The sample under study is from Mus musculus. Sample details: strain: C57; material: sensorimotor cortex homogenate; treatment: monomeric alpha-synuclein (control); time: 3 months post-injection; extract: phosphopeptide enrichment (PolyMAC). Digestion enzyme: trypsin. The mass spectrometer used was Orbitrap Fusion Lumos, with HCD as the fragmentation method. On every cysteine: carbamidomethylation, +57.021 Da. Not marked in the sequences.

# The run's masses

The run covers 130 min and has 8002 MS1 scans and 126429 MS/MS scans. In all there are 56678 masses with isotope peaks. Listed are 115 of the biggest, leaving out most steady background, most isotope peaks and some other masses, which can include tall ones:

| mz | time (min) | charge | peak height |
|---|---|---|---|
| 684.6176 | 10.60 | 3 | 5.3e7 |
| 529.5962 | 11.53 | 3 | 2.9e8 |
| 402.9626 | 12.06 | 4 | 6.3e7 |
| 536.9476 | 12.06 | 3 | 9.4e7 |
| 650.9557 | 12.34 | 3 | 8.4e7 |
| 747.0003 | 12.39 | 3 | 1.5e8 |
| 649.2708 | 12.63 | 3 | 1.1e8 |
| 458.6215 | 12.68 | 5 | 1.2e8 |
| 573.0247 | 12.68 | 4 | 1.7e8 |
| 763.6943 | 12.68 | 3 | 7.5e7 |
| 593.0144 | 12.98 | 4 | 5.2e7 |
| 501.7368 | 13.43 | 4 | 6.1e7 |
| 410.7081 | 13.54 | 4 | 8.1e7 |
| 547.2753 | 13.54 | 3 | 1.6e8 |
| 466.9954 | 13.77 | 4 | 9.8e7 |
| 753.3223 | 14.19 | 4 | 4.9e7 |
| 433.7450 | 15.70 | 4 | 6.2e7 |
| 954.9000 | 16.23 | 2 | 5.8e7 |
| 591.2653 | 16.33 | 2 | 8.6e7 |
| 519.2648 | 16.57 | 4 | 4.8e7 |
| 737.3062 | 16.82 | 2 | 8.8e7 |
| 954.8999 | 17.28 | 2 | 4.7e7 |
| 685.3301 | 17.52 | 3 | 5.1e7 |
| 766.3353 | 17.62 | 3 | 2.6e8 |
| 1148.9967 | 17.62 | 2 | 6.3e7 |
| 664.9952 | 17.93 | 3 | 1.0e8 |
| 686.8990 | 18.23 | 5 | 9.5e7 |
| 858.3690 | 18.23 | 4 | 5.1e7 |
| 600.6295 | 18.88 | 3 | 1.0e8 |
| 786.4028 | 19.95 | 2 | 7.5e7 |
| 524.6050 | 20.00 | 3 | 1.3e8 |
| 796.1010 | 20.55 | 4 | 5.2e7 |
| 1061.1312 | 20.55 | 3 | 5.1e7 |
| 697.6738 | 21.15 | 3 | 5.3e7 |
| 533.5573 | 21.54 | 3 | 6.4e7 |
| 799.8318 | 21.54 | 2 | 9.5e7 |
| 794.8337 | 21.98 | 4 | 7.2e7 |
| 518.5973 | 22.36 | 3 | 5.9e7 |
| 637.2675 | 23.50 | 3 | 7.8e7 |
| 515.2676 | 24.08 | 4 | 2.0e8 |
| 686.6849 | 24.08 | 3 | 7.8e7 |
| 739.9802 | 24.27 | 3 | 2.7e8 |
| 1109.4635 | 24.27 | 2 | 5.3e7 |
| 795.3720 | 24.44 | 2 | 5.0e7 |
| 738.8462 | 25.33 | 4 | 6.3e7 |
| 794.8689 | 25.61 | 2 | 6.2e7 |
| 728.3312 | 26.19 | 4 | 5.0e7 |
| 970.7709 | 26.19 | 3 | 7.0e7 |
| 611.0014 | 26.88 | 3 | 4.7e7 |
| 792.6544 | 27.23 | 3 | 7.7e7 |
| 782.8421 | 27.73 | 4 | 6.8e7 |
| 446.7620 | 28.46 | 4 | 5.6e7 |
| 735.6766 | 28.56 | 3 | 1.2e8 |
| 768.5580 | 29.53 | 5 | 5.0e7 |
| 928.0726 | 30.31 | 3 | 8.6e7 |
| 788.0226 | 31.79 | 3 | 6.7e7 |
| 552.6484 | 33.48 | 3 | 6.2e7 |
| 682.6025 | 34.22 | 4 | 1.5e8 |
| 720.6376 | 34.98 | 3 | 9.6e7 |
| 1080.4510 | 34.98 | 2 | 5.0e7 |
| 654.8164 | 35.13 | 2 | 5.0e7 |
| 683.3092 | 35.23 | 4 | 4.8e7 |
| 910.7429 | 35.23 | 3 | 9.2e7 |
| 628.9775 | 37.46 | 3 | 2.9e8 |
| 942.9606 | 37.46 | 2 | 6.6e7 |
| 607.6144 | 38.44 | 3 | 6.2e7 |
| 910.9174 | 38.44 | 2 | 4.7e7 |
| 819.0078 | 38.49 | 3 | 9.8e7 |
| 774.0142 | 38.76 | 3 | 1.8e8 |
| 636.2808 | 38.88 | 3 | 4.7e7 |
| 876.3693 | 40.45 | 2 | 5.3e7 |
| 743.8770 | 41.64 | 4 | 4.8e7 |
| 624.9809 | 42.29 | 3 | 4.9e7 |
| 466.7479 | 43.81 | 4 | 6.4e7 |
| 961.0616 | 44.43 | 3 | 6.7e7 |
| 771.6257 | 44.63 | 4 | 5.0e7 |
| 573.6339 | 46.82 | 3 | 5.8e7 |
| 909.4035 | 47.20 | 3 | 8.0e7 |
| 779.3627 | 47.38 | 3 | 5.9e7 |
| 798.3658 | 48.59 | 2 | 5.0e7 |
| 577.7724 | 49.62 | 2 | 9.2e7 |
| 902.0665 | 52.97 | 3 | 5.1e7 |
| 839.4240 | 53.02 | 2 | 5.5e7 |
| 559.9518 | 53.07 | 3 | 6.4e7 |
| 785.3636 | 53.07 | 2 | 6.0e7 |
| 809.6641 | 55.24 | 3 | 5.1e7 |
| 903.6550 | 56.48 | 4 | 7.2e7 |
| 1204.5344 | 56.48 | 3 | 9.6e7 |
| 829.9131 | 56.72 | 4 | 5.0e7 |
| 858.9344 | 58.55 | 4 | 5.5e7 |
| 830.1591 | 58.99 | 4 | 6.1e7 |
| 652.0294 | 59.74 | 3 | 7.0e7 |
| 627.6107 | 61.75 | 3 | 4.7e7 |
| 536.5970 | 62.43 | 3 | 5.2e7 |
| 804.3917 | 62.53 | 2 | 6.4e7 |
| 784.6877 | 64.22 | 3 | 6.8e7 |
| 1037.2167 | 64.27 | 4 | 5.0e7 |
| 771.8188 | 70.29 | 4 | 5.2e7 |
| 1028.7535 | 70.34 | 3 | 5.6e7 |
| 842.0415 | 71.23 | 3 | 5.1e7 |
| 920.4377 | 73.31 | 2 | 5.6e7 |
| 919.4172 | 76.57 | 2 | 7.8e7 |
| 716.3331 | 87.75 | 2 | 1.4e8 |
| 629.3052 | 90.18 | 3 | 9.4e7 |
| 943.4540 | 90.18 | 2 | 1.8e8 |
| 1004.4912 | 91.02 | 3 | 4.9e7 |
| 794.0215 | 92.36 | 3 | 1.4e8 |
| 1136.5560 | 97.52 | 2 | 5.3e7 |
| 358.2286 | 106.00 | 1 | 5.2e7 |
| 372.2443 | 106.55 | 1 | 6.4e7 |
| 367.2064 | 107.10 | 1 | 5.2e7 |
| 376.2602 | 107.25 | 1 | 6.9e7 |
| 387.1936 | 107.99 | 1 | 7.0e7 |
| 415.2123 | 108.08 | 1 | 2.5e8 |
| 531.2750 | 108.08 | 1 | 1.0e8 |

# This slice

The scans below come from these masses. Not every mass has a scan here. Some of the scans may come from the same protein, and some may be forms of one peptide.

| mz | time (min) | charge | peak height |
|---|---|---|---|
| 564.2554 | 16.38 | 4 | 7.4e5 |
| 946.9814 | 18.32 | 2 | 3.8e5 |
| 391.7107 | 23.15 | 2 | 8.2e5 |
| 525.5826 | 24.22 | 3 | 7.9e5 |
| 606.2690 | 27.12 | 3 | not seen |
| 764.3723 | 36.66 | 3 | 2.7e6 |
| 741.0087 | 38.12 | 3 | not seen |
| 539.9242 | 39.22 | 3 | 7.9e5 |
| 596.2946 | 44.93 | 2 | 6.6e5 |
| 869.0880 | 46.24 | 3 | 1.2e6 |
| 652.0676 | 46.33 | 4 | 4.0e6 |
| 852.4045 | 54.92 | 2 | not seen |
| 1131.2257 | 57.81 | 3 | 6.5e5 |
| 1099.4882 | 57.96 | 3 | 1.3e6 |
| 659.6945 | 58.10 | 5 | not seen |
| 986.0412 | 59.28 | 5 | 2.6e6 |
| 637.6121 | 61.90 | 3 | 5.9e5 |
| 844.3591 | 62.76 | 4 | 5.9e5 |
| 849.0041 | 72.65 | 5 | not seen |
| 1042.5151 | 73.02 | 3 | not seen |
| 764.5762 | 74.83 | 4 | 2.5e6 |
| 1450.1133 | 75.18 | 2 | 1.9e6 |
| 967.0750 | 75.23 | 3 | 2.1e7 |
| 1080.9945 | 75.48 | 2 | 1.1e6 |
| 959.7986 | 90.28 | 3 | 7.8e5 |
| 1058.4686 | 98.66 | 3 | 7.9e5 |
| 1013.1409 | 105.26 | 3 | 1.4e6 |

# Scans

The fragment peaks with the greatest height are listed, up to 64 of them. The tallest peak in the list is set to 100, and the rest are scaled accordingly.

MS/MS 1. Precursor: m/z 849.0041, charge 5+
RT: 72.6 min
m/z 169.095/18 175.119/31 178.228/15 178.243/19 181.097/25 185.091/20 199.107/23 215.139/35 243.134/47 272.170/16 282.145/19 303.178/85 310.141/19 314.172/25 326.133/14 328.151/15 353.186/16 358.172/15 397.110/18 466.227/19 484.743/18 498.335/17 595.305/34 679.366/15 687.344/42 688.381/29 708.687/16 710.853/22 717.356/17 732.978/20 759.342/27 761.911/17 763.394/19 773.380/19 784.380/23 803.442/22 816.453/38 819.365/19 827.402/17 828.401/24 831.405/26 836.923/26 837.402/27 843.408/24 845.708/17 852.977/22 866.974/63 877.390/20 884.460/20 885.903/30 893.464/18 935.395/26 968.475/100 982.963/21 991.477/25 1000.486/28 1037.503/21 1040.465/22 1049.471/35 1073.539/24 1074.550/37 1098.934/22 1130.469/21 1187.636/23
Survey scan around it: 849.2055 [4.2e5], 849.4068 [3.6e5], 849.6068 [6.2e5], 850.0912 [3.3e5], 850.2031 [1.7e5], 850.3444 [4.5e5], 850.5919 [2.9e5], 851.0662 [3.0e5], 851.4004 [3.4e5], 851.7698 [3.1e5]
Putative peptide: LEAPPSPSLGSGLGSKPLPPYPTEPSS[+79.9663]PERS[+79.9663]PPSPATDQR (tentative); or LEAPPSPSLGSGLGSKPLPPYPTEPS[+79.9663]SPERS[+79.9663]PPSPATDQR (speculative)
Too few site-determining ions to place the modification firmly.
Peak labels for the leading candidate: [(175.119, "y1"), (215.139, "a2"), (243.134, "b2"), (282.145, "internal PPS"), (303.178, "y2"), (310.141, "internal PTE-H2O"), (314.172, "b3"), (328.151, "internal PTE"), (466.227, "internal PPSPS"), (484.743, "y9^2"), (595.305, "b6"), (687.344, "y6"), (759.342, "y13^2"), (885.903, "y16-H3PO4^2"), (968.475, "y9"), (1037.503, "y10-H3PO4"), (1049.471, "y19-H3PO4^2")]

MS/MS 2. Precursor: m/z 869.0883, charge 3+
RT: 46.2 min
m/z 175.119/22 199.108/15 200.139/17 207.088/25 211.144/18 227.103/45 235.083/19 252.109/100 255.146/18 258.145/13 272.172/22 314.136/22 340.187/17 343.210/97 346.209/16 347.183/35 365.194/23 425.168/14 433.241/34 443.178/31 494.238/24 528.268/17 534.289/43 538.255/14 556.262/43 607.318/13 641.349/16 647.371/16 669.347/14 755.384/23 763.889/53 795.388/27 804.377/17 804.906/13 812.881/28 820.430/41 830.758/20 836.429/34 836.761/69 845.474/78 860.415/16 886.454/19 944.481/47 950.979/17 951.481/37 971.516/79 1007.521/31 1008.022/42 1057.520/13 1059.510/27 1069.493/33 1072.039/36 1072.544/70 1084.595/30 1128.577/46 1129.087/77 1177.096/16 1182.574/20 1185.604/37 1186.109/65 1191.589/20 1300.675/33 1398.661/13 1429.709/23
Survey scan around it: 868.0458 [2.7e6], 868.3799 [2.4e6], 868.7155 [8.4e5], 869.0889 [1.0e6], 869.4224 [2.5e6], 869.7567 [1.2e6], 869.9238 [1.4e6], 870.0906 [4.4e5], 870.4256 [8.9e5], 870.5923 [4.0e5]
Putative peptide: HNIEIEYVPRKS[+79.9663]DAGISSADAPR (firm)
Peak labels: [(175.119, "y1"), (235.083, "b2-NH3"), (252.109, "b2"), (255.146, "y2-NH3"), (258.145, "internal GIS"), (272.172, "y2"), (343.210, "y3"), (347.183, "b3-H2O"), (365.194, "b3"), (494.238, "b4"), (607.318, "b5"), (804.377, "y15^2"), (836.429, "prec-H3PO4^3"), (836.761, "prec-H3PO4^3 13C"), (886.454, "y17-H3PO4^2"), (944.481, "y10"), (950.979, "y18-H3PO4^2"), (951.481, "y18-H3PO4^2 13C"), (1007.521, "y19-H3PO4^2"), (1008.022, "y19-H3PO4^2 13C"), (1059.510, "y11"), (1072.039, "y20-H3PO4^2"), (1072.544, "y20-H3PO4^2 13C"), (1128.577, "y21-H3PO4^2"), (1129.087, "y21-H3PO4^2 13C"), (1185.604, "y22-H3PO4^2"), (1186.109, "y22-H3PO4^2 13C")]

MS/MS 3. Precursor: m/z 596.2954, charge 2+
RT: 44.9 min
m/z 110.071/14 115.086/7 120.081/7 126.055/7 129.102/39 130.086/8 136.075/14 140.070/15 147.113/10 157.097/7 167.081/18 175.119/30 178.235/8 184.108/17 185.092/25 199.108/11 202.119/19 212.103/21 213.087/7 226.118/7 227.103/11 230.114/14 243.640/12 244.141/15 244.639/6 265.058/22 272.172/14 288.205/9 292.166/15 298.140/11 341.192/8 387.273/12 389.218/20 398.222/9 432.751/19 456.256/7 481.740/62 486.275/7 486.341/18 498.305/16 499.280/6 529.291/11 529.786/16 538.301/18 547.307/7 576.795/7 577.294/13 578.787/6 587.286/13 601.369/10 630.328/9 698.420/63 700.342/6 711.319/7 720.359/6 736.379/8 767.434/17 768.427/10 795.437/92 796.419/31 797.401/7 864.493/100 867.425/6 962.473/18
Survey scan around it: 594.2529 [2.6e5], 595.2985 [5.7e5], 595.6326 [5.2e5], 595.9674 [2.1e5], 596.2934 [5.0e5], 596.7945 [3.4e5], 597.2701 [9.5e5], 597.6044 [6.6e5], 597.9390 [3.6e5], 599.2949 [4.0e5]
Putative peptide: QTPS[+79.9663]PDVVLR (firm)
Peak labels: [(175.119, "y1"), (199.108, "internal TP"), (202.119, "a2"), (212.103, "b2-H2O"), (213.087, "b2-NH3"), (230.114, "b2"), (265.058, "internal PS[+79.9663]"), (288.205, "y2"), (387.273, "y3"), (432.751, "y8-H3PO4^2"), (481.740, "y8^2"), (486.341, "y4"), (547.307, "prec-H3PO4^2"), (587.286, "prec-H2O^2"), (601.369, "y5"), (698.420, "y6"), (864.493, "y8-H3PO4"), (962.473, "y8")]

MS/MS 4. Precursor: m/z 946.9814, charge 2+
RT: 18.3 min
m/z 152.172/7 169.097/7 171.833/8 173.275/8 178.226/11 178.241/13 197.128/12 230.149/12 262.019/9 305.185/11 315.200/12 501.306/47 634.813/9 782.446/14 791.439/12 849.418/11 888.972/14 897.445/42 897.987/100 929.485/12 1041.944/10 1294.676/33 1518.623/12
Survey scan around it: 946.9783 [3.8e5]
Putative peptide: not identified

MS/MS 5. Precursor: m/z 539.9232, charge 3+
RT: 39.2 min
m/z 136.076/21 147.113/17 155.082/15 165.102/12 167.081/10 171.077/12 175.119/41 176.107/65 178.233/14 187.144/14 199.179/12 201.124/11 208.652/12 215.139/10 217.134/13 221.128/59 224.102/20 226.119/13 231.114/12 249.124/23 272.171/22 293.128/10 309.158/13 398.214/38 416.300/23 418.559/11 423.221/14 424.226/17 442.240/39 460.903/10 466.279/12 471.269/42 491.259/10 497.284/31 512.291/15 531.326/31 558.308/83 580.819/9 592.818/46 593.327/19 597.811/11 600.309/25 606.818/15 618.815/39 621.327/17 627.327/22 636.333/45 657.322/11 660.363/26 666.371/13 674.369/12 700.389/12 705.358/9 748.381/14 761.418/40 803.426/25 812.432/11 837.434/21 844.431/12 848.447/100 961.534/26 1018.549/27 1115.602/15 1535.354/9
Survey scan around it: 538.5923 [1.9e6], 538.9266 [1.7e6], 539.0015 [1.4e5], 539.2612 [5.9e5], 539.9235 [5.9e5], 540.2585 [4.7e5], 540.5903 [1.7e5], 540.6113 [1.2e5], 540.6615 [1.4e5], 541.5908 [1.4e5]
Putative peptide: FTSS[+79.9663]PGLSTEDLKR (firm)
Peak labels: [(155.082, "internal PG"), (175.119, "y1"), (201.124, "internal LS"), (208.652, "y3^2"), (221.128, "a2"), (231.114, "b2-H2O"), (249.124, "b2"), (416.300, "y3"), (531.326, "y4"), (558.308, "y10^2"), (592.818, "y11-H3PO4^2"), (636.333, "y12-H3PO4^2"), (660.363, "y5"), (761.418, "y6"), (848.447, "y7"), (961.534, "y8"), (1018.549, "y9"), (1115.602, "y10")]

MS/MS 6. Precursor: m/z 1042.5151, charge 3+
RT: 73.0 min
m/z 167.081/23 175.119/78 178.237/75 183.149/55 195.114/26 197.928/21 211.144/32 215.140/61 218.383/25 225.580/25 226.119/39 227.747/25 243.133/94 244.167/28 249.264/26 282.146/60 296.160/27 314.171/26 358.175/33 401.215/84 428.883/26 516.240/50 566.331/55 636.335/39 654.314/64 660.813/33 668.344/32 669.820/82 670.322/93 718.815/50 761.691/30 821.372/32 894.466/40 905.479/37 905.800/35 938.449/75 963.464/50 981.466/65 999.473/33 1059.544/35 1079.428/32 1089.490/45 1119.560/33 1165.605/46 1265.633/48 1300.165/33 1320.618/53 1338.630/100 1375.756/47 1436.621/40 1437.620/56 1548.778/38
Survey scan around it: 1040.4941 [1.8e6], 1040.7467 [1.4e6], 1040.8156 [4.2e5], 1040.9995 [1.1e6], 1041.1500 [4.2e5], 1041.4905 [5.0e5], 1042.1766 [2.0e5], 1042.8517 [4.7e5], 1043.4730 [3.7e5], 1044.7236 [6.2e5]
Putative peptide: LEAPPSPSLGSGLGSKPLPPYPTEPSS[+79.9663]PER via the M+1 peak (tentative); or LEAPPSPSLGSGLGSKPLPPYPTEPS[+79.9663]SPER via the M+1 peak (speculative)
Too few site-determining ions to place the modification firmly.
Peak labels for the leading candidate: [(175.119, "y1"), (215.140, "a2"), (243.133, "b2"), (282.146, "internal PPS"), (296.160, "b3-H2O"), (314.171, "b3"), (358.175, "internal PPY"), (401.215, "y3"), (654.314, "y6-H3PO4"), (669.820, "y12-H3PO4^2"), (670.322, "y12-H3PO4^2 13C"), (718.815, "y12^2"), (981.466, "y9-H3PO4"), (1079.428, "y9"), (1265.633, "y24^2"), (1338.630, "y12-H3PO4"), (1436.621, "y12"), (1437.620, "y12 13C"), (1548.778, "y14-H3PO4")]

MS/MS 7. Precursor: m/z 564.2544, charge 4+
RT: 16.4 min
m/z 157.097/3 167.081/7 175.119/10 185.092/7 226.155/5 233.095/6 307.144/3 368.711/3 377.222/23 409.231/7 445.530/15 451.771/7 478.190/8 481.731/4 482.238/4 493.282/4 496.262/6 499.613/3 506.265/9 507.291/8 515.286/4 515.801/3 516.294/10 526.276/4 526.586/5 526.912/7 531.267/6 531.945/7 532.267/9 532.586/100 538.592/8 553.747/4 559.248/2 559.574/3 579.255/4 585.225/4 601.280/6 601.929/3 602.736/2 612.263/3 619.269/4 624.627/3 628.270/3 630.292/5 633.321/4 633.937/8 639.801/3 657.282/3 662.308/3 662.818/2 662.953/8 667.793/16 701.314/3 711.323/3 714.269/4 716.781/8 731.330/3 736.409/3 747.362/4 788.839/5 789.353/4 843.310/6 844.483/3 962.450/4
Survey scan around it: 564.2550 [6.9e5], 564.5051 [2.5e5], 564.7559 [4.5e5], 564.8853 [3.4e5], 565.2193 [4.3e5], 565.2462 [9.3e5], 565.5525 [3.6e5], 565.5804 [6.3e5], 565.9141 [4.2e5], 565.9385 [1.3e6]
Putative peptide: GPLSPKDSDS[+79.9663]EVSQNHSPHR (fair); or GPLSPKDS[+79.9663]DSEVSQNHSPHR (speculative)
Too few site-determining ions to place the modification firmly.
Peak labels for the leading candidate: [(175.119, "y1"), (409.231, "y3"), (481.731, "y8^2"), (496.262, "y4"), (531.267, "y9^2"), (630.292, "y11-H3PO4^2"), (633.321, "y5"), (633.937, "y16^3"), (662.953, "y17^3"), (731.330, "y13-H3PO4^2"), (747.362, "y6"), (788.839, "y14-H3PO4^2"), (962.450, "y8")]

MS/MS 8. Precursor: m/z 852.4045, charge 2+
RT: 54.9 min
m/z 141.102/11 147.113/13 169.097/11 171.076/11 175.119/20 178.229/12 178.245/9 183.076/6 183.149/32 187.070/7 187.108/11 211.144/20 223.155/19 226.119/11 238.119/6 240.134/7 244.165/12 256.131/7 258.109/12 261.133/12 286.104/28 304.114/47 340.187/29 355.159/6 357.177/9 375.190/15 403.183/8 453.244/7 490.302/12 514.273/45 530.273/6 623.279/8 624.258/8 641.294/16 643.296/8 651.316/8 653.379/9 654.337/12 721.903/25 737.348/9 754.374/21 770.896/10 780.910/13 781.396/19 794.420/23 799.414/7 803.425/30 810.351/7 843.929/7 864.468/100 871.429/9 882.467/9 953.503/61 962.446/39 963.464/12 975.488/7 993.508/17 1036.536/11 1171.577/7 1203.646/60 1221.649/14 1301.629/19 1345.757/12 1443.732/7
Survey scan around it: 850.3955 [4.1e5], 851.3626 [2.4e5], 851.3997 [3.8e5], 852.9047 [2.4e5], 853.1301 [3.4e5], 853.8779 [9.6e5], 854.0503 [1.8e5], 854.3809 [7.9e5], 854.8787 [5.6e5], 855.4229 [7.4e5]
Putative peptide: TSDVPLEPLAS[+79.9663]PNQR (firm)
Peak labels: [(171.076, "b2-H2O"), (175.119, "y1"), (183.149, "internal PL-CO"), (211.144, "internal PL"), (286.104, "b3-H2O"), (304.114, "b3"), (340.187, "internal PLE"), (375.190, "a4"), (403.183, "b4"), (514.273, "y4"), (651.316, "y11^2"), (654.337, "y6-H3PO4"), (864.468, "y8-H3PO4"), (962.446, "y8"), (993.508, "y9-H3PO4"), (1203.646, "y11-H3PO4"), (1301.629, "y11")]

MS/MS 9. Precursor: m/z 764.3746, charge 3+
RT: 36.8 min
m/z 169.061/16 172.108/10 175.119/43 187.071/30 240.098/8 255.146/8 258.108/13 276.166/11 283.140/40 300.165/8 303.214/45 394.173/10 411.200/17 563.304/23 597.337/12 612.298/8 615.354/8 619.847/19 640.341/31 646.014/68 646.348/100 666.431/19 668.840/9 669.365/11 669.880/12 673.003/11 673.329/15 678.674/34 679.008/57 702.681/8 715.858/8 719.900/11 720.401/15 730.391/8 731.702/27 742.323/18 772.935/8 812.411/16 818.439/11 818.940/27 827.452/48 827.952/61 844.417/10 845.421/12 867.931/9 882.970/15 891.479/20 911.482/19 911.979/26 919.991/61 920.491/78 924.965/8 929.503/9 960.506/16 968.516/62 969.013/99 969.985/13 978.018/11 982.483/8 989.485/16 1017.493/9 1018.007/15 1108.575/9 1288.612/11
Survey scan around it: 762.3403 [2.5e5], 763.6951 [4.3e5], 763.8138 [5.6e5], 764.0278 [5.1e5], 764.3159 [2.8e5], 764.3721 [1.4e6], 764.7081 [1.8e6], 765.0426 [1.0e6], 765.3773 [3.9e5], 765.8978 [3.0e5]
Putative peptide: EGAPGQQSTVLPREES[+79.9663]LEKR (firm)
Peak labels: [(169.061, "b2-H2O"), (175.119, "y1"), (187.071, "b2"), (240.098, "b3-H2O"), (258.108, "b3"), (283.140, "internal PGQ"), (303.214, "y2"), (394.173, "b5-H2O"), (411.200, "internal PGQQ"), (563.304, "y9-H3PO4^2"), (612.298, "y9^2"), (619.847, "y10-H3PO4^2"), (668.840, "y10^2"), (678.674, "y17^3"), (679.008, "y17^3 13C"), (719.900, "y12-H3PO4^2"), (720.401, "y12-H3PO4^2 13C"), (731.702, "prec-H3PO4^3"), (812.411, "y13^2"), (827.452, "y14-H3PO4^2"), (827.952, "y14-H3PO4^2 13C"), (867.931, "y14-NH3^2"), (891.479, "y15-H3PO4^2"), (919.991, "y16-H3PO4^2"), (920.491, "y16-H3PO4^2 13C"), (968.516, "y17-H3PO4^2"), (969.013, "y17-H3PO4^2 13C"), (1017.493, "y17^2")]

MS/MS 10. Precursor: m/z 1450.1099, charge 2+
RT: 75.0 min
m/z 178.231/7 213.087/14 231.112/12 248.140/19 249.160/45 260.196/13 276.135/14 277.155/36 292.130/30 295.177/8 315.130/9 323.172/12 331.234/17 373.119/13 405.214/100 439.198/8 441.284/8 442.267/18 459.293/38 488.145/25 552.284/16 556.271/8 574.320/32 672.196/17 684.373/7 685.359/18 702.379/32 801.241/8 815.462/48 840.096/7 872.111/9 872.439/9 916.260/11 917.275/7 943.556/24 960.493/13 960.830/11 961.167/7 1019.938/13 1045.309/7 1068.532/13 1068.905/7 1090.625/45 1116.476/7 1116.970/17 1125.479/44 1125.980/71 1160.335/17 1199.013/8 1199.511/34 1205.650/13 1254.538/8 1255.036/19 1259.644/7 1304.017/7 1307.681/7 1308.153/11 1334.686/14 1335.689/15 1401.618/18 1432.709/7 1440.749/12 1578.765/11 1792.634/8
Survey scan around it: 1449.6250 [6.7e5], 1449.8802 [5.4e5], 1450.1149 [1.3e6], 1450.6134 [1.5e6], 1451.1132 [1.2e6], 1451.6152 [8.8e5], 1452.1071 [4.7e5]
Putative peptide: IYQFPDCDS[+79.9663]DEDEDFKLQDQALK (firm)
Peak labels: [(213.087, "internal PD"), (248.140, "internal QF-CO"), (249.160, "a2"), (260.196, "y2"), (276.135, "internal QF"), (277.155, "b2"), (292.130, "internal YQ"), (315.130, "internal DQA"), (331.234, "y3"), (373.119, "internal PDC"), (405.214, "b3"), (439.198, "internal YQF"), (441.284, "y4-H2O"), (442.267, "y4-NH3"), (459.293, "y4"), (488.145, "internal PDCD"), (552.284, "b4"), (574.320, "y5"), (684.373, "y6-H2O"), (702.379, "y6"), (815.462, "y7"), (943.556, "y8"), (1090.625, "y9"), (1125.479, "y19-H3PO4^2"), (1125.980, "y19-H3PO4^2 13C"), (1199.013, "y20-H3PO4^2"), (1205.650, "y10"), (1334.686, "y11"), (1335.689, "y11 13C"), (1578.765, "y13")]

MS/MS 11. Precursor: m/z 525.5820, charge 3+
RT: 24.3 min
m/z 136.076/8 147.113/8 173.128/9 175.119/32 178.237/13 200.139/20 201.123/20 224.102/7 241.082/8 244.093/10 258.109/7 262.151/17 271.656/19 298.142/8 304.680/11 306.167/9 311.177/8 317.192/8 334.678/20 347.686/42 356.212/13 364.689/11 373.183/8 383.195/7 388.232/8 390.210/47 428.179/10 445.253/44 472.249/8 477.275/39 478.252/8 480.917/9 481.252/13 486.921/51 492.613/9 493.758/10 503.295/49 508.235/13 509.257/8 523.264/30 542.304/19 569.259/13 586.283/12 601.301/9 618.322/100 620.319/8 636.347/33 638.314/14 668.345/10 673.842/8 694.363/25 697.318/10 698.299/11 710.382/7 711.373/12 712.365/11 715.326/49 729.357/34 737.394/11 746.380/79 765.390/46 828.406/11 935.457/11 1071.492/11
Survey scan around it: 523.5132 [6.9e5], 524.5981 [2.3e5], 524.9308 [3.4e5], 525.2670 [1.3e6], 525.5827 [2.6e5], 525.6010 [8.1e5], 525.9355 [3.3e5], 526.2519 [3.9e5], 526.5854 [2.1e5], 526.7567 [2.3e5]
Putative peptide: GPRPDLETS[+79.9663]PGAAAR (good); or GPRPDLET[+79.9663]SPGAAAR (speculative)
Too few site-determining ions to place the modification firmly.
Peak labels for the leading candidate: [(175.119, "y1"), (271.656, "y6^2"), (306.167, "y7-H3PO4^2"), (317.192, "y3"), (383.195, "b7^2"), (388.232, "y4"), (445.253, "y5"), (523.264, "b5"), (542.304, "y6"), (636.347, "b6"), (737.394, "a7"), (765.390, "b7"), (935.457, "b9-H3PO4")]
Probably mixed in: AKEEQELQDIQSR (3+), giving b2 200.139, y2 262.151, y3 390.210, y4 503.295, b5 586.283, y5 618.322, b6 715.326, y6 746.380, b7 828.406, b9 1071.492

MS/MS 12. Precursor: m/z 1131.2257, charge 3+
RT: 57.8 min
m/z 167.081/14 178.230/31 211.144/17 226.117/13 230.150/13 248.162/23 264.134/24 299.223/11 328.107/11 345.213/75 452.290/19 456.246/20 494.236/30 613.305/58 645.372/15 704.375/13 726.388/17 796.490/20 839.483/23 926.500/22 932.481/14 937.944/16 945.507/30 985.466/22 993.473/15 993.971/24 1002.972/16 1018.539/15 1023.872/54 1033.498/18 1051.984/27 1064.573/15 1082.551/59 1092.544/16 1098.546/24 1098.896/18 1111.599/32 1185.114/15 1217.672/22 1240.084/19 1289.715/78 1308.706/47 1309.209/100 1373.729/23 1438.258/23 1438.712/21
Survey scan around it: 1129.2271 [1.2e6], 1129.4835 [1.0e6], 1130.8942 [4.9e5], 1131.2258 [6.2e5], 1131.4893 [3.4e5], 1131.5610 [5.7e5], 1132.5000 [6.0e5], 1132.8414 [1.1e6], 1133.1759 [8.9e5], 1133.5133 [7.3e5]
Putative peptide: not identified

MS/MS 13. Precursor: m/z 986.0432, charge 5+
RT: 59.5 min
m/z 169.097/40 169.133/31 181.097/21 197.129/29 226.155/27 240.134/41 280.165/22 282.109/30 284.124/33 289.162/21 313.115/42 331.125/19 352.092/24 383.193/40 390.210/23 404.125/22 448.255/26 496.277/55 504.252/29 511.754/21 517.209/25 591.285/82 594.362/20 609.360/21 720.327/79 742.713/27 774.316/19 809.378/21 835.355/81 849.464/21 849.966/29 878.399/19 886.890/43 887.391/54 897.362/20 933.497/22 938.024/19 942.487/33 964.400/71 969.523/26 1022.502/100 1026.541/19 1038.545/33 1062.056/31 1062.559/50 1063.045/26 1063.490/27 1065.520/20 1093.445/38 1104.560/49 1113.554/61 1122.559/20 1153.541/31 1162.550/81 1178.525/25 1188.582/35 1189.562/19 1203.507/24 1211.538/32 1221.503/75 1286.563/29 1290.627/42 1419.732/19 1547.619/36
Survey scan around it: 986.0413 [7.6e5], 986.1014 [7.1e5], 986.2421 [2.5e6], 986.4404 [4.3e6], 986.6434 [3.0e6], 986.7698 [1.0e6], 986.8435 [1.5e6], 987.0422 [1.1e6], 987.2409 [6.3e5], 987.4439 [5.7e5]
Putative peptide: unassigned

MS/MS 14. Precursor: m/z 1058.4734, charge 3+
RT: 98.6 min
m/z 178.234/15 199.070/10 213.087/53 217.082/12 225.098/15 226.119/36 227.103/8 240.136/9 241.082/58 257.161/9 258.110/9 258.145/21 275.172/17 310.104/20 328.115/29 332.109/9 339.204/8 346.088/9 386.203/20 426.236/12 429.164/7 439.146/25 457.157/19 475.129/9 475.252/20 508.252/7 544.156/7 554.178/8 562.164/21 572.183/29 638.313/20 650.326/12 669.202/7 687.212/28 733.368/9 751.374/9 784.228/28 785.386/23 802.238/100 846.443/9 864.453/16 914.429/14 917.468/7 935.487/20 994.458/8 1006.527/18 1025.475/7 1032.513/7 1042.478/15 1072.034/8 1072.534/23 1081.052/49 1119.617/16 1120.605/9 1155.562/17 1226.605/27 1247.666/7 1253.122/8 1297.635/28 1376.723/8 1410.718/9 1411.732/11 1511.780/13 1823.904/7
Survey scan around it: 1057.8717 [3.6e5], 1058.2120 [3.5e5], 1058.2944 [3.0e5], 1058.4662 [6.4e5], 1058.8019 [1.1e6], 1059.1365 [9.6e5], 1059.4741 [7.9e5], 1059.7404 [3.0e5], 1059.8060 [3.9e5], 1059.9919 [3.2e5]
Putative peptide: [+42.0106]-S[+79.9663]ESEDDDIPQLSSHTLAALQEFYAEQK (fair); or [+42.0106]-SES[+79.9663]EDDDIPQLSSHTLAALQEFYAEQK (speculative)
Too few site-determining ions to place the modification firmly.
Peak labels for the leading candidate: [(199.070, "internal ES-H2O"), (217.082, "internal ES"), (225.098, "internal SH"), (226.119, "internal PQ"), (241.082, "b2-H3PO4"), (257.161, "y2-H2O"), (258.110, "internal QE"), (258.145, "y2-NH3"), (275.172, "y2"), (328.115, "b3-H3PO4"), (332.109, "internal SED"), (339.204, "internal IPQ"), (346.088, "internal DDD"), (386.203, "y3-H2O"), (426.236, "internal PQLS"), (457.157, "b4-H3PO4"), (475.129, "internal EDDD"), (475.252, "y4"), (572.183, "b5-H3PO4"), (638.313, "y5"), (650.326, "internal PQLSSH"), (687.212, "b6-H3PO4"), (785.386, "y6"), (802.238, "b7-H3PO4"), (914.429, "y7"), (1025.475, "y8-NH3"), (1032.513, "y18^2"), (1042.478, "y8"), (1072.034, "y19-H2O^2"), (1072.534, "y19-NH3^2"), (1081.052, "y19^2"), (1155.562, "y9"), (1226.605, "y10"), (1297.635, "y11"), (1410.718, "y12"), (1411.732, "y12 13C"), (1511.780, "y13")]

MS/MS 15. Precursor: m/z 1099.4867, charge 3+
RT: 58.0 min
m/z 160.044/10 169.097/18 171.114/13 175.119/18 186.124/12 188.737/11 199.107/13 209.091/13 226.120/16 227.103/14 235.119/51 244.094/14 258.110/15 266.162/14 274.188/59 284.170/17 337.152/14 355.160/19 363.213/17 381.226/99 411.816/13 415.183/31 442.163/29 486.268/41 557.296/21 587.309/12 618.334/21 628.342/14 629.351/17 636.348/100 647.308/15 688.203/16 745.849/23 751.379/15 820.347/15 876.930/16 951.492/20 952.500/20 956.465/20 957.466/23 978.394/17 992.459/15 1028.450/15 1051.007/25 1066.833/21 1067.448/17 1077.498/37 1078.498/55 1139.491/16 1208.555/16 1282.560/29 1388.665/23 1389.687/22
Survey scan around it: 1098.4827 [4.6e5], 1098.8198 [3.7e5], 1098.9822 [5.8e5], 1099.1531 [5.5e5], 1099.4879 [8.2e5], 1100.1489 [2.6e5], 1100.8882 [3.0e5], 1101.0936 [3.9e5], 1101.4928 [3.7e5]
Putative peptide: TPSELHNDNFSLSTIAEGS[+79.9663]HPNDDPSAPHK via the M+2 peak (speculative); or TPSELHNDNFS[+79.9663]LSTIAEGSHPNDDPSAPHK via the M+2 peak (speculative); or TPSELHNDNFSLS[+79.9663]TIAEGSHPNDDPSAPHK via the M+2 peak (speculative); or TPSELHNDNFSLST[+79.9663]IAEGSHPNDDPSAPHK via the M+2 peak (speculative)
Too few site-determining ions to place the modification firmly.
Peak labels for the leading candidate: [(171.114, "a2"), (199.107, "b2"), (258.110, "internal AEG"), (266.162, "y2-H2O"), (284.170, "y2"), (363.213, "y3-H2O"), (381.226, "y3"), (415.183, "b4"), (618.334, "y6-H2O"), (636.348, "y6"), (647.308, "b6-H2O"), (751.379, "y7"), (957.466, "b18^2"), (1077.498, "y10"), (1078.498, "y10 13C")]

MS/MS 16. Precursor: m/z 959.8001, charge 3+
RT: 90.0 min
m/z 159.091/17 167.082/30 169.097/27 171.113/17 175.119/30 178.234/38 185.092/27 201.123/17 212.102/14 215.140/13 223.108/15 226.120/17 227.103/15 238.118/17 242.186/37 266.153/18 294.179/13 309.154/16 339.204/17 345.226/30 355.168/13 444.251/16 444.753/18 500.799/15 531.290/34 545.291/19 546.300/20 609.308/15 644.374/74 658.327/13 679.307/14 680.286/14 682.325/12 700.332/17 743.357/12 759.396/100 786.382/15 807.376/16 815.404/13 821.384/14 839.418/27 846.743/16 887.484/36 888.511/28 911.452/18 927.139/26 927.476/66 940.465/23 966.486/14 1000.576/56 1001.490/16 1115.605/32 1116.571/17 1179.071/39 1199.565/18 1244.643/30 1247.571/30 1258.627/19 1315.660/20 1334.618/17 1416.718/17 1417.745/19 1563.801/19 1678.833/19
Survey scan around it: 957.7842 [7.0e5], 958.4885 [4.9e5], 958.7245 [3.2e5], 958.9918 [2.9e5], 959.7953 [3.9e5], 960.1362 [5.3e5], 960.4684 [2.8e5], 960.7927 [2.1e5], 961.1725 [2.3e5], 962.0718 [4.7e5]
Putative peptide: LKIS[+79.9663]PEQHWDFTAEDLKDLGEIGR (firm)
Peak labels: [(159.091, "imm(W)"), (171.113, "internal LG"), (175.119, "y1"), (227.103, "internal PE"), (242.186, "b2"), (266.153, "y5^2"), (345.226, "y3"), (444.251, "y8^2"), (500.799, "y9^2"), (531.290, "y5"), (644.374, "y6"), (759.396, "y7"), (887.484, "y8"), (927.139, "prec-H3PO4^3"), (927.476, "prec-H3PO4^3 13C"), (1000.576, "y9"), (1001.490, "y17^2"), (1115.605, "y10"), (1199.565, "b9"), (1244.643, "y11"), (1315.660, "y12"), (1416.718, "y13"), (1563.801, "y14"), (1678.833, "y15")]

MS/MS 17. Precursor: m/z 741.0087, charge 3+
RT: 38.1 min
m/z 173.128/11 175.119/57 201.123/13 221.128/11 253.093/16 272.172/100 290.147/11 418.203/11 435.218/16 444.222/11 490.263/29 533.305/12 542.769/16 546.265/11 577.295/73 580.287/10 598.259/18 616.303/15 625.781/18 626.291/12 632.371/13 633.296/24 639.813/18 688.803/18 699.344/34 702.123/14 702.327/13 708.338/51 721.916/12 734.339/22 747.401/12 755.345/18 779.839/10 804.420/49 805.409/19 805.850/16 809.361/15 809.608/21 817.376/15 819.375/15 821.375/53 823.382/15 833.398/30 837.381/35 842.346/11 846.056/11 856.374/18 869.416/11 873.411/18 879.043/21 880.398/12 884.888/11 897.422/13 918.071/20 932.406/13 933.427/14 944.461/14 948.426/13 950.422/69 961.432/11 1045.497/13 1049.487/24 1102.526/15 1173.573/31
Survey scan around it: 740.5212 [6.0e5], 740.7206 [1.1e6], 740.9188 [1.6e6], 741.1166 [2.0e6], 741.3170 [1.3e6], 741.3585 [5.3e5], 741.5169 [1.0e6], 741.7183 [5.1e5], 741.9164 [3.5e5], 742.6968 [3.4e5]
Putative peptide: LSSSKSGDNSSS[+79.9663]SLGDVVTGTR (speculative); or LSSSKSGDNSS[+79.9663]SSLGDVVTGTR (speculative); or LSSSKSGDNS[+79.9663]SSSLGDVVTGTR (speculative); or LSSSKSGDNSSSS[+79.9663]LGDVVTGTR (speculative)
Too few site-determining ions to place the modification firmly.
Peak labels for the leading candidate: [(173.128, "a2"), (175.119, "y1"), (201.123, "b2"), (533.305, "y5"), (632.371, "y6"), (708.338, "prec-H3PO4^3"), (747.401, "y7"), (804.420, "y8")]

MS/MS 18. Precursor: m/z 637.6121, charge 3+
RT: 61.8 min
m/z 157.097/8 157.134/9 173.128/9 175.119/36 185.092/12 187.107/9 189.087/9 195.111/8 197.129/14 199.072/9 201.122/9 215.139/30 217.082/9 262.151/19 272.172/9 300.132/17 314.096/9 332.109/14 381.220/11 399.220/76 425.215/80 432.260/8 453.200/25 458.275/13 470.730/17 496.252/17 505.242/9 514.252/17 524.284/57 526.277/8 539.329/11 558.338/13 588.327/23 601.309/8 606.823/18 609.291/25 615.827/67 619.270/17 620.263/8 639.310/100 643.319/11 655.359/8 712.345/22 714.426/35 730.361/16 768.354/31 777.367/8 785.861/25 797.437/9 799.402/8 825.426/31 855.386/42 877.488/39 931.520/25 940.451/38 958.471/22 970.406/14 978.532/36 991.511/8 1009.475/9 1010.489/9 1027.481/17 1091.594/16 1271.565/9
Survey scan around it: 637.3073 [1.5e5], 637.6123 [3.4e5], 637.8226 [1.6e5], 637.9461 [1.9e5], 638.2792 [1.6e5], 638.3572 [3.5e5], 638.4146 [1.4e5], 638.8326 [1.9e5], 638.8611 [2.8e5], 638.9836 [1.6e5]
Putative peptide: ELDRFS[+79.9663]LDSEDVYSR (firm)
Peak labels: [(175.119, "y1"), (215.139, "a2"), (262.151, "y2"), (314.096, "internal DSE-H2O"), (332.109, "internal DSE"), (425.215, "y3"), (496.252, "b4-H2O"), (524.284, "y4"), (639.310, "y5"), (643.319, "b5-H2O"), (730.361, "b6-H3PO4"), (768.354, "y6"), (785.861, "y13-H3PO4^2"), (855.386, "y7"), (958.471, "b8-H3PO4"), (970.406, "y8")]
Probably mixed in: SPLTYGVGVLNR (2+), giving b2 185.092, y5 558.338, y7 714.426, y8 877.488, y9 978.532

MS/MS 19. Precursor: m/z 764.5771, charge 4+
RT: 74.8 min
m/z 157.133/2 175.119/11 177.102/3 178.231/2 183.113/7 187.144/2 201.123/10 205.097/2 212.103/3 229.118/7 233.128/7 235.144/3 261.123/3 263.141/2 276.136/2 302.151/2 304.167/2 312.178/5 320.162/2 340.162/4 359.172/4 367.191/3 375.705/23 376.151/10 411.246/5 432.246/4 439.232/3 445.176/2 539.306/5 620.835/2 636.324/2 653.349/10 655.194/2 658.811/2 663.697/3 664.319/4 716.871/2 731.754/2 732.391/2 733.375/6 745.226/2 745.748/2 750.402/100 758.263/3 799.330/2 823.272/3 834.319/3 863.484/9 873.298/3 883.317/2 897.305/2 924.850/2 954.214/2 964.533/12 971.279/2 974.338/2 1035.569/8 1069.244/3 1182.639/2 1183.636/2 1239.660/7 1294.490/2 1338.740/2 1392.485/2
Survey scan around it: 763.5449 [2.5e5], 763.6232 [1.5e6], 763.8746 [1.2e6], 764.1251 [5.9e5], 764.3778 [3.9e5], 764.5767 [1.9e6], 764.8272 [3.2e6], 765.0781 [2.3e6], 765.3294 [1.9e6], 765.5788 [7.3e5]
Putative peptide: LDPYDS[+79.9663]S[+79.9663]EDDKEYVGFATLPNQVHR (speculative); or LDPY[+79.9663]DSS[+79.9663]EDDKEYVGFATLPNQVHR (speculative); or LDPY[+79.9663]DS[+79.9663]SEDDKEYVGFATLPNQVHR (speculative); or LDPYDS[+79.9663]SEDDKEY[+79.9663]VGFATLPNQVHR (speculative)
Too few site-determining ions to place the modification firmly.
Peak labels for the leading candidate: [(175.119, "y1"), (177.102, "internal GF-CO"), (201.123, "a2"), (205.097, "internal GF"), (212.103, "internal PN"), (229.118, "b2"), (233.128, "internal PY-CO"), (235.144, "internal YV-CO"), (261.123, "internal PY"), (263.141, "internal YV"), (276.136, "internal GFA"), (304.167, "internal VGF"), (312.178, "y2"), (320.162, "internal YVG"), (340.162, "internal PNQ"), (367.191, "y6-NH3^2"), (375.705, "y6^2"), (376.151, "internal DPY"), (411.246, "y3"), (432.246, "y7^2"), (439.232, "internal PNQV"), (539.306, "y4"), (636.324, "y5-NH3"), (653.349, "y5"), (733.375, "y6-NH3"), (750.402, "y6"), (863.484, "y7"), (964.533, "y8"), (1035.569, "y9"), (1182.639, "y10"), (1183.636, "y10 13C"), (1239.660, "y11"), (1338.740, "y12")]

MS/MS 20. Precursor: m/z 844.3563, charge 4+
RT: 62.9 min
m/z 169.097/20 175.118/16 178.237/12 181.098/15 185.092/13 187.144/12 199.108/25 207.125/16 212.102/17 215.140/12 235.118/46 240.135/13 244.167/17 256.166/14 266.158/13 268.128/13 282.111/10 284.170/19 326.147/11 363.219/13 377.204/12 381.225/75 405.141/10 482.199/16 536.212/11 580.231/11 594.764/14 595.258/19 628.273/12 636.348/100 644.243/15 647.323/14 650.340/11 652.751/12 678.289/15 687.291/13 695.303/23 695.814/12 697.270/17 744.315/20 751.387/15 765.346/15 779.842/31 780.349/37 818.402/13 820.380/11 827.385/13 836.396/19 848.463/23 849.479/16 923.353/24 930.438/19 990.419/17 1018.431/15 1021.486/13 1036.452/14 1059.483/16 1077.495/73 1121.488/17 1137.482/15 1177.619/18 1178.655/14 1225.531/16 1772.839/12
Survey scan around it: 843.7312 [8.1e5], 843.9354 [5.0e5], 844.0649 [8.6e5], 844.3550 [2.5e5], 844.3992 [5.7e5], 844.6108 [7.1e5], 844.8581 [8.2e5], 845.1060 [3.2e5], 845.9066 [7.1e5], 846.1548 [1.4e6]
Putative peptide: T[+79.9663]PSELHNDNFS[+79.9663]LSTIAEGSHPNDDPSAPHK (tentative); or TPS[+79.9663]ELHNDNFS[+79.9663]LSTIAEGSHPNDDPSAPHK (speculative)
Too few site-determining ions to place the modification firmly.
Peak labels for the leading candidate: [(169.097, "internal AP"), (181.098, "b2-H3PO4"), (185.092, "internal PS"), (187.144, "internal TI-CO"), (207.125, "internal HP-CO"), (212.102, "internal PN"), (215.140, "internal TI"), (235.118, "internal HP"), (268.128, "b3-H3PO4"), (284.170, "y2"), (381.225, "y3"), (636.348, "y6"), (647.323, "b6-H3PO4"), (652.751, "b11-H3PO4^2"), (744.315, "y14^2"), (751.387, "y7"), (779.842, "y15^2"), (780.349, "y15^2 13C"), (827.385, "y16-H2O^2"), (836.396, "y16^2"), (930.438, "y18^2"), (990.419, "b9-H3PO4"), (1021.486, "y20-H3PO4^2"), (1059.483, "y10-H2O"), (1077.495, "y10"), (1137.482, "b10-H3PO4"), (1772.839, "y17")]

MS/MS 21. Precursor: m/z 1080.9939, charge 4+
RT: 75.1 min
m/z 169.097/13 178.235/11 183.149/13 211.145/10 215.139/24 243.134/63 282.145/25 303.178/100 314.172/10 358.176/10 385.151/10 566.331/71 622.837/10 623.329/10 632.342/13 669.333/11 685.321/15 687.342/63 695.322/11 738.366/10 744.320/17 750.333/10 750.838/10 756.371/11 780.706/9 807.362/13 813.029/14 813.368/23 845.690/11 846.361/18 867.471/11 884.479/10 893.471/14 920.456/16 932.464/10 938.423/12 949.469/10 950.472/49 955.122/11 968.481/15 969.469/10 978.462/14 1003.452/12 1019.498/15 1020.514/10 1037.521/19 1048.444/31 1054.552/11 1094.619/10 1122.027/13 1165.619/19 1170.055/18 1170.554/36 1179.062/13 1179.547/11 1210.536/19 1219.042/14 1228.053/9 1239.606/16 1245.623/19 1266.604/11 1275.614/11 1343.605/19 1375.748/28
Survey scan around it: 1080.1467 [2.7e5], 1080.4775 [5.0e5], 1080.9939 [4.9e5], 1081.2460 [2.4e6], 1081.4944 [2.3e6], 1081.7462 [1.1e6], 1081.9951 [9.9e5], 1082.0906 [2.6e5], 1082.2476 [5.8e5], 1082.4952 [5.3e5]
Putative peptide: LEAPPS[+79.9663]PSLGSGLGSKPLPPYPTEPSSPERS[+79.9663]PPS[+79.9663]PATDQR (fair); or LEAPPSPSLGSGLGS[+79.9663]KPLPPYPTEPSSPERS[+79.9663]PPS[+79.9663]PATDQR (speculative); or LEAPPS[+79.9663]PSLGSGLGSKPLPPYPTEPSS[+79.9663]PERSPPS[+79.9663]PATDQR (speculative)
Too few site-determining ions to place the modification firmly.
Peak labels for the leading candidate: [(215.139, "a2"), (243.134, "b2"), (303.178, "y2"), (314.172, "b3"), (358.176, "internal PPY"), (669.333, "y6-H2O"), (685.321, "internal PPYPTE"), (687.342, "y6"), (750.333, "y13-H3PO4^2"), (750.838, "y13-H3PO4^2 13C"), (884.479, "b19-H3PO4^2"), (950.472, "y9-H3PO4"), (1048.444, "y9"), (1228.053, "y22-H3PO4^2")]

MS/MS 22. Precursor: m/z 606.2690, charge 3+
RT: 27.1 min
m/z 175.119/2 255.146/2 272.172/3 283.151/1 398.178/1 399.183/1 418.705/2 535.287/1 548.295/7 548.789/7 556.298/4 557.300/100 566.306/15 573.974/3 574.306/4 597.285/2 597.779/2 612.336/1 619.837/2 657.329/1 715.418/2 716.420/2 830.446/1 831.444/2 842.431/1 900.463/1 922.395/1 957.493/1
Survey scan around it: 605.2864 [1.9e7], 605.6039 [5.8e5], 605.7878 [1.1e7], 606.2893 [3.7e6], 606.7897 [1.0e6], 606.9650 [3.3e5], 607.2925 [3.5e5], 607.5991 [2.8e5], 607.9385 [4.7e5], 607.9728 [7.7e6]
Putative peptide: ALSRQDTFDADT[+79.9663]PGSR (tentative); or ALSRQDTFDADTPGS[+79.9663]R (speculative)
Too few site-determining ions to place the modification firmly.
Peak labels for the leading candidate: [(175.119, "y1")]

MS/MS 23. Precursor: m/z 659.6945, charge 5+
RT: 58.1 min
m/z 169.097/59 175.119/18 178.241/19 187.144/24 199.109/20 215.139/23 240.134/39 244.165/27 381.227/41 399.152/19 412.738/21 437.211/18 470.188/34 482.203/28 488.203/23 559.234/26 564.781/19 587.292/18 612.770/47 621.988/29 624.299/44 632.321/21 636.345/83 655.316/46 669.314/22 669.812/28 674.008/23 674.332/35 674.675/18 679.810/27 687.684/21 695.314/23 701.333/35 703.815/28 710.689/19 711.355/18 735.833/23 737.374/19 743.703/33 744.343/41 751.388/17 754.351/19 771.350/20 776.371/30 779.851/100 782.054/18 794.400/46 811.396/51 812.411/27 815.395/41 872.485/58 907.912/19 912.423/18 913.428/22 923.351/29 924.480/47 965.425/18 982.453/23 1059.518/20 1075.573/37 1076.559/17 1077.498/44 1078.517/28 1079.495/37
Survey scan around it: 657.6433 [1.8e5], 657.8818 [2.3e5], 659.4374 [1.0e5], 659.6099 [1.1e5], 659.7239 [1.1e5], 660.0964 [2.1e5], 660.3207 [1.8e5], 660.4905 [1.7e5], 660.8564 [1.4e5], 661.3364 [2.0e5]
Putative peptide: TPS[+79.9663]ELHNDNFSLSTIAEGSHPNDDPSAPHK (tentative); or T[+79.9663]PSELHNDNFSLSTIAEGSHPNDDPSAPHK (speculative); or TPSELHNDNFS[+79.9663]LSTIAEGSHPNDDPSAPHK (speculative)
Too few site-determining ions to place the modification firmly.
Peak labels for the leading candidate: [(199.109, "b2"), (381.227, "y3"), (612.770, "b11-H3PO4^2"), (636.345, "y6"), (669.314, "b12-H3PO4^2"), (669.812, "b12-H3PO4^2 13C"), (679.810, "y13^2"), (744.343, "y14^2"), (751.388, "y7"), (779.851, "y15^2"), (1077.498, "y10")]

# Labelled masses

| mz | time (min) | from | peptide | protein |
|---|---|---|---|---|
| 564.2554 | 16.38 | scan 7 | GPLSPKDSDS[+79.9663]EVSQNHSPHR (site uncertain) | Ptpn3 |
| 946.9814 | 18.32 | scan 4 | unlabelled | - |
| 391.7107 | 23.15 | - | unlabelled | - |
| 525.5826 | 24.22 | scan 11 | GPRPDLETS[+79.9663]PGAAAR (site uncertain) | Carmil2 |
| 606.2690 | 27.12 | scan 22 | ALSRQDTFDADT[+79.9663]PGSR (only a guess) | Cacnb1, if the peptide is right |
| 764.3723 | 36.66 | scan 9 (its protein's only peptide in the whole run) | EGAPGQQSTVLPREES[+79.9663]LEKR | Map7d2 (rests on one peptide) |
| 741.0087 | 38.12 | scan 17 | LSSSKSGDNSSS[+79.9663]SLGDVVTGTR (only a guess) | Cacnb1, if the peptide is right |
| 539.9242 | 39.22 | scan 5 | FTSS[+79.9663]PGLSTEDLKR | Cask (or a close relative) |
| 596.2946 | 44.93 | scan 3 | QTPS[+79.9663]PDVVLR | Limch1 |
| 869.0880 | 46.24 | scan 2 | HNIEIEYVPRKS[+79.9663]DAGISSADAPR | Lingo1 |
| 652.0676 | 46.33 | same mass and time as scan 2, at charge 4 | HNIEIEYVPRKS[+79.9663]DAGISSADAPR | Lingo1 |
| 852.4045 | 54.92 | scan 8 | TSDVPLEPLAS[+79.9663]PNQR | Fam171a1 |
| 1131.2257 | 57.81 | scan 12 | unlabelled | - |
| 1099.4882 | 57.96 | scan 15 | TPSELHNDNFSLSTIAEGS[+79.9663]HPNDDPSAPHK via the M+2 peak (only a guess) | Cspg5, if the peptide is right |
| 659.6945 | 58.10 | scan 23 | TPS[+79.9663]ELHNDNFSLSTIAEGSHPNDDPSAPHK (site uncertain) | Cspg5 |
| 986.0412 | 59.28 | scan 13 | unlabelled | - |
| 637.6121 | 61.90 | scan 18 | ELDRFS[+79.9663]LDSEDVYSR | Shank2 |
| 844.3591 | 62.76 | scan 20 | T[+79.9663]PSELHNDNFS[+79.9663]LSTIAEGSHPNDDPSAPHK (site uncertain) | Cspg5 |
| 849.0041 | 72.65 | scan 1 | LEAPPSPSLGSGLGSKPLPPYPTEPSS[+79.9663]PERS[+79.9663]PPSPATDQR (uncertain) | Carmil2, if the peptide is right |
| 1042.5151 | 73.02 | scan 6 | LEAPPSPSLGSGLGSKPLPPYPTEPSS[+79.9663]PER via the M+1 peak (site uncertain) | Carmil2 |
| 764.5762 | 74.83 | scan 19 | LDPYDS[+79.9663]S[+79.9663]EDDKEYVGFATLPNQVHR (site uncertain) | Septin4 |
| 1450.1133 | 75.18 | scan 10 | IYQFPDCDS[+79.9663]DEDEDFKLQDQALK | Septin4 |
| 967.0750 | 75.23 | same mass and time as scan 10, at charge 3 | IYQFPDCDS[+79.9663]DEDEDFKLQDQALK | Septin4 |
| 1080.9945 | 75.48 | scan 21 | LEAPPS[+79.9663]PSLGSGLGSKPLPPYPTEPSSPERS[+79.9663]PPS[+79.9663]PATDQR (uncertain) | Carmil2, if the peptide is right |
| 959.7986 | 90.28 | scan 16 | LKIS[+79.9663]PEQHWDFTAEDLKDLGEIGR | Map2k4 |
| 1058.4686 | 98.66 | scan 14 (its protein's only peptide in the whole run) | [+42.0106]-S[+79.9663]ESEDDDIPQLSSHTLAALQEFYAEQK (site uncertain) | Eef1akmt1 (rests on one peptide) |
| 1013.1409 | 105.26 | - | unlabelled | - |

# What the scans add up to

- Scans 6 and 11: 2 peptides of Capping protein, Arp2/3 and myosin-I linker protein 2 (Carmil2, Q3V3V9). These scans cover residues 1000-1014 and 1251-1280 of its 1296 residues. Scans 1 and 21 may belong here too.
- Scans 10 and 19: 2 peptides of Septin-4 (Septin4, P28661). These scans cover residues 112-136 and 317-339 of its 478 residues.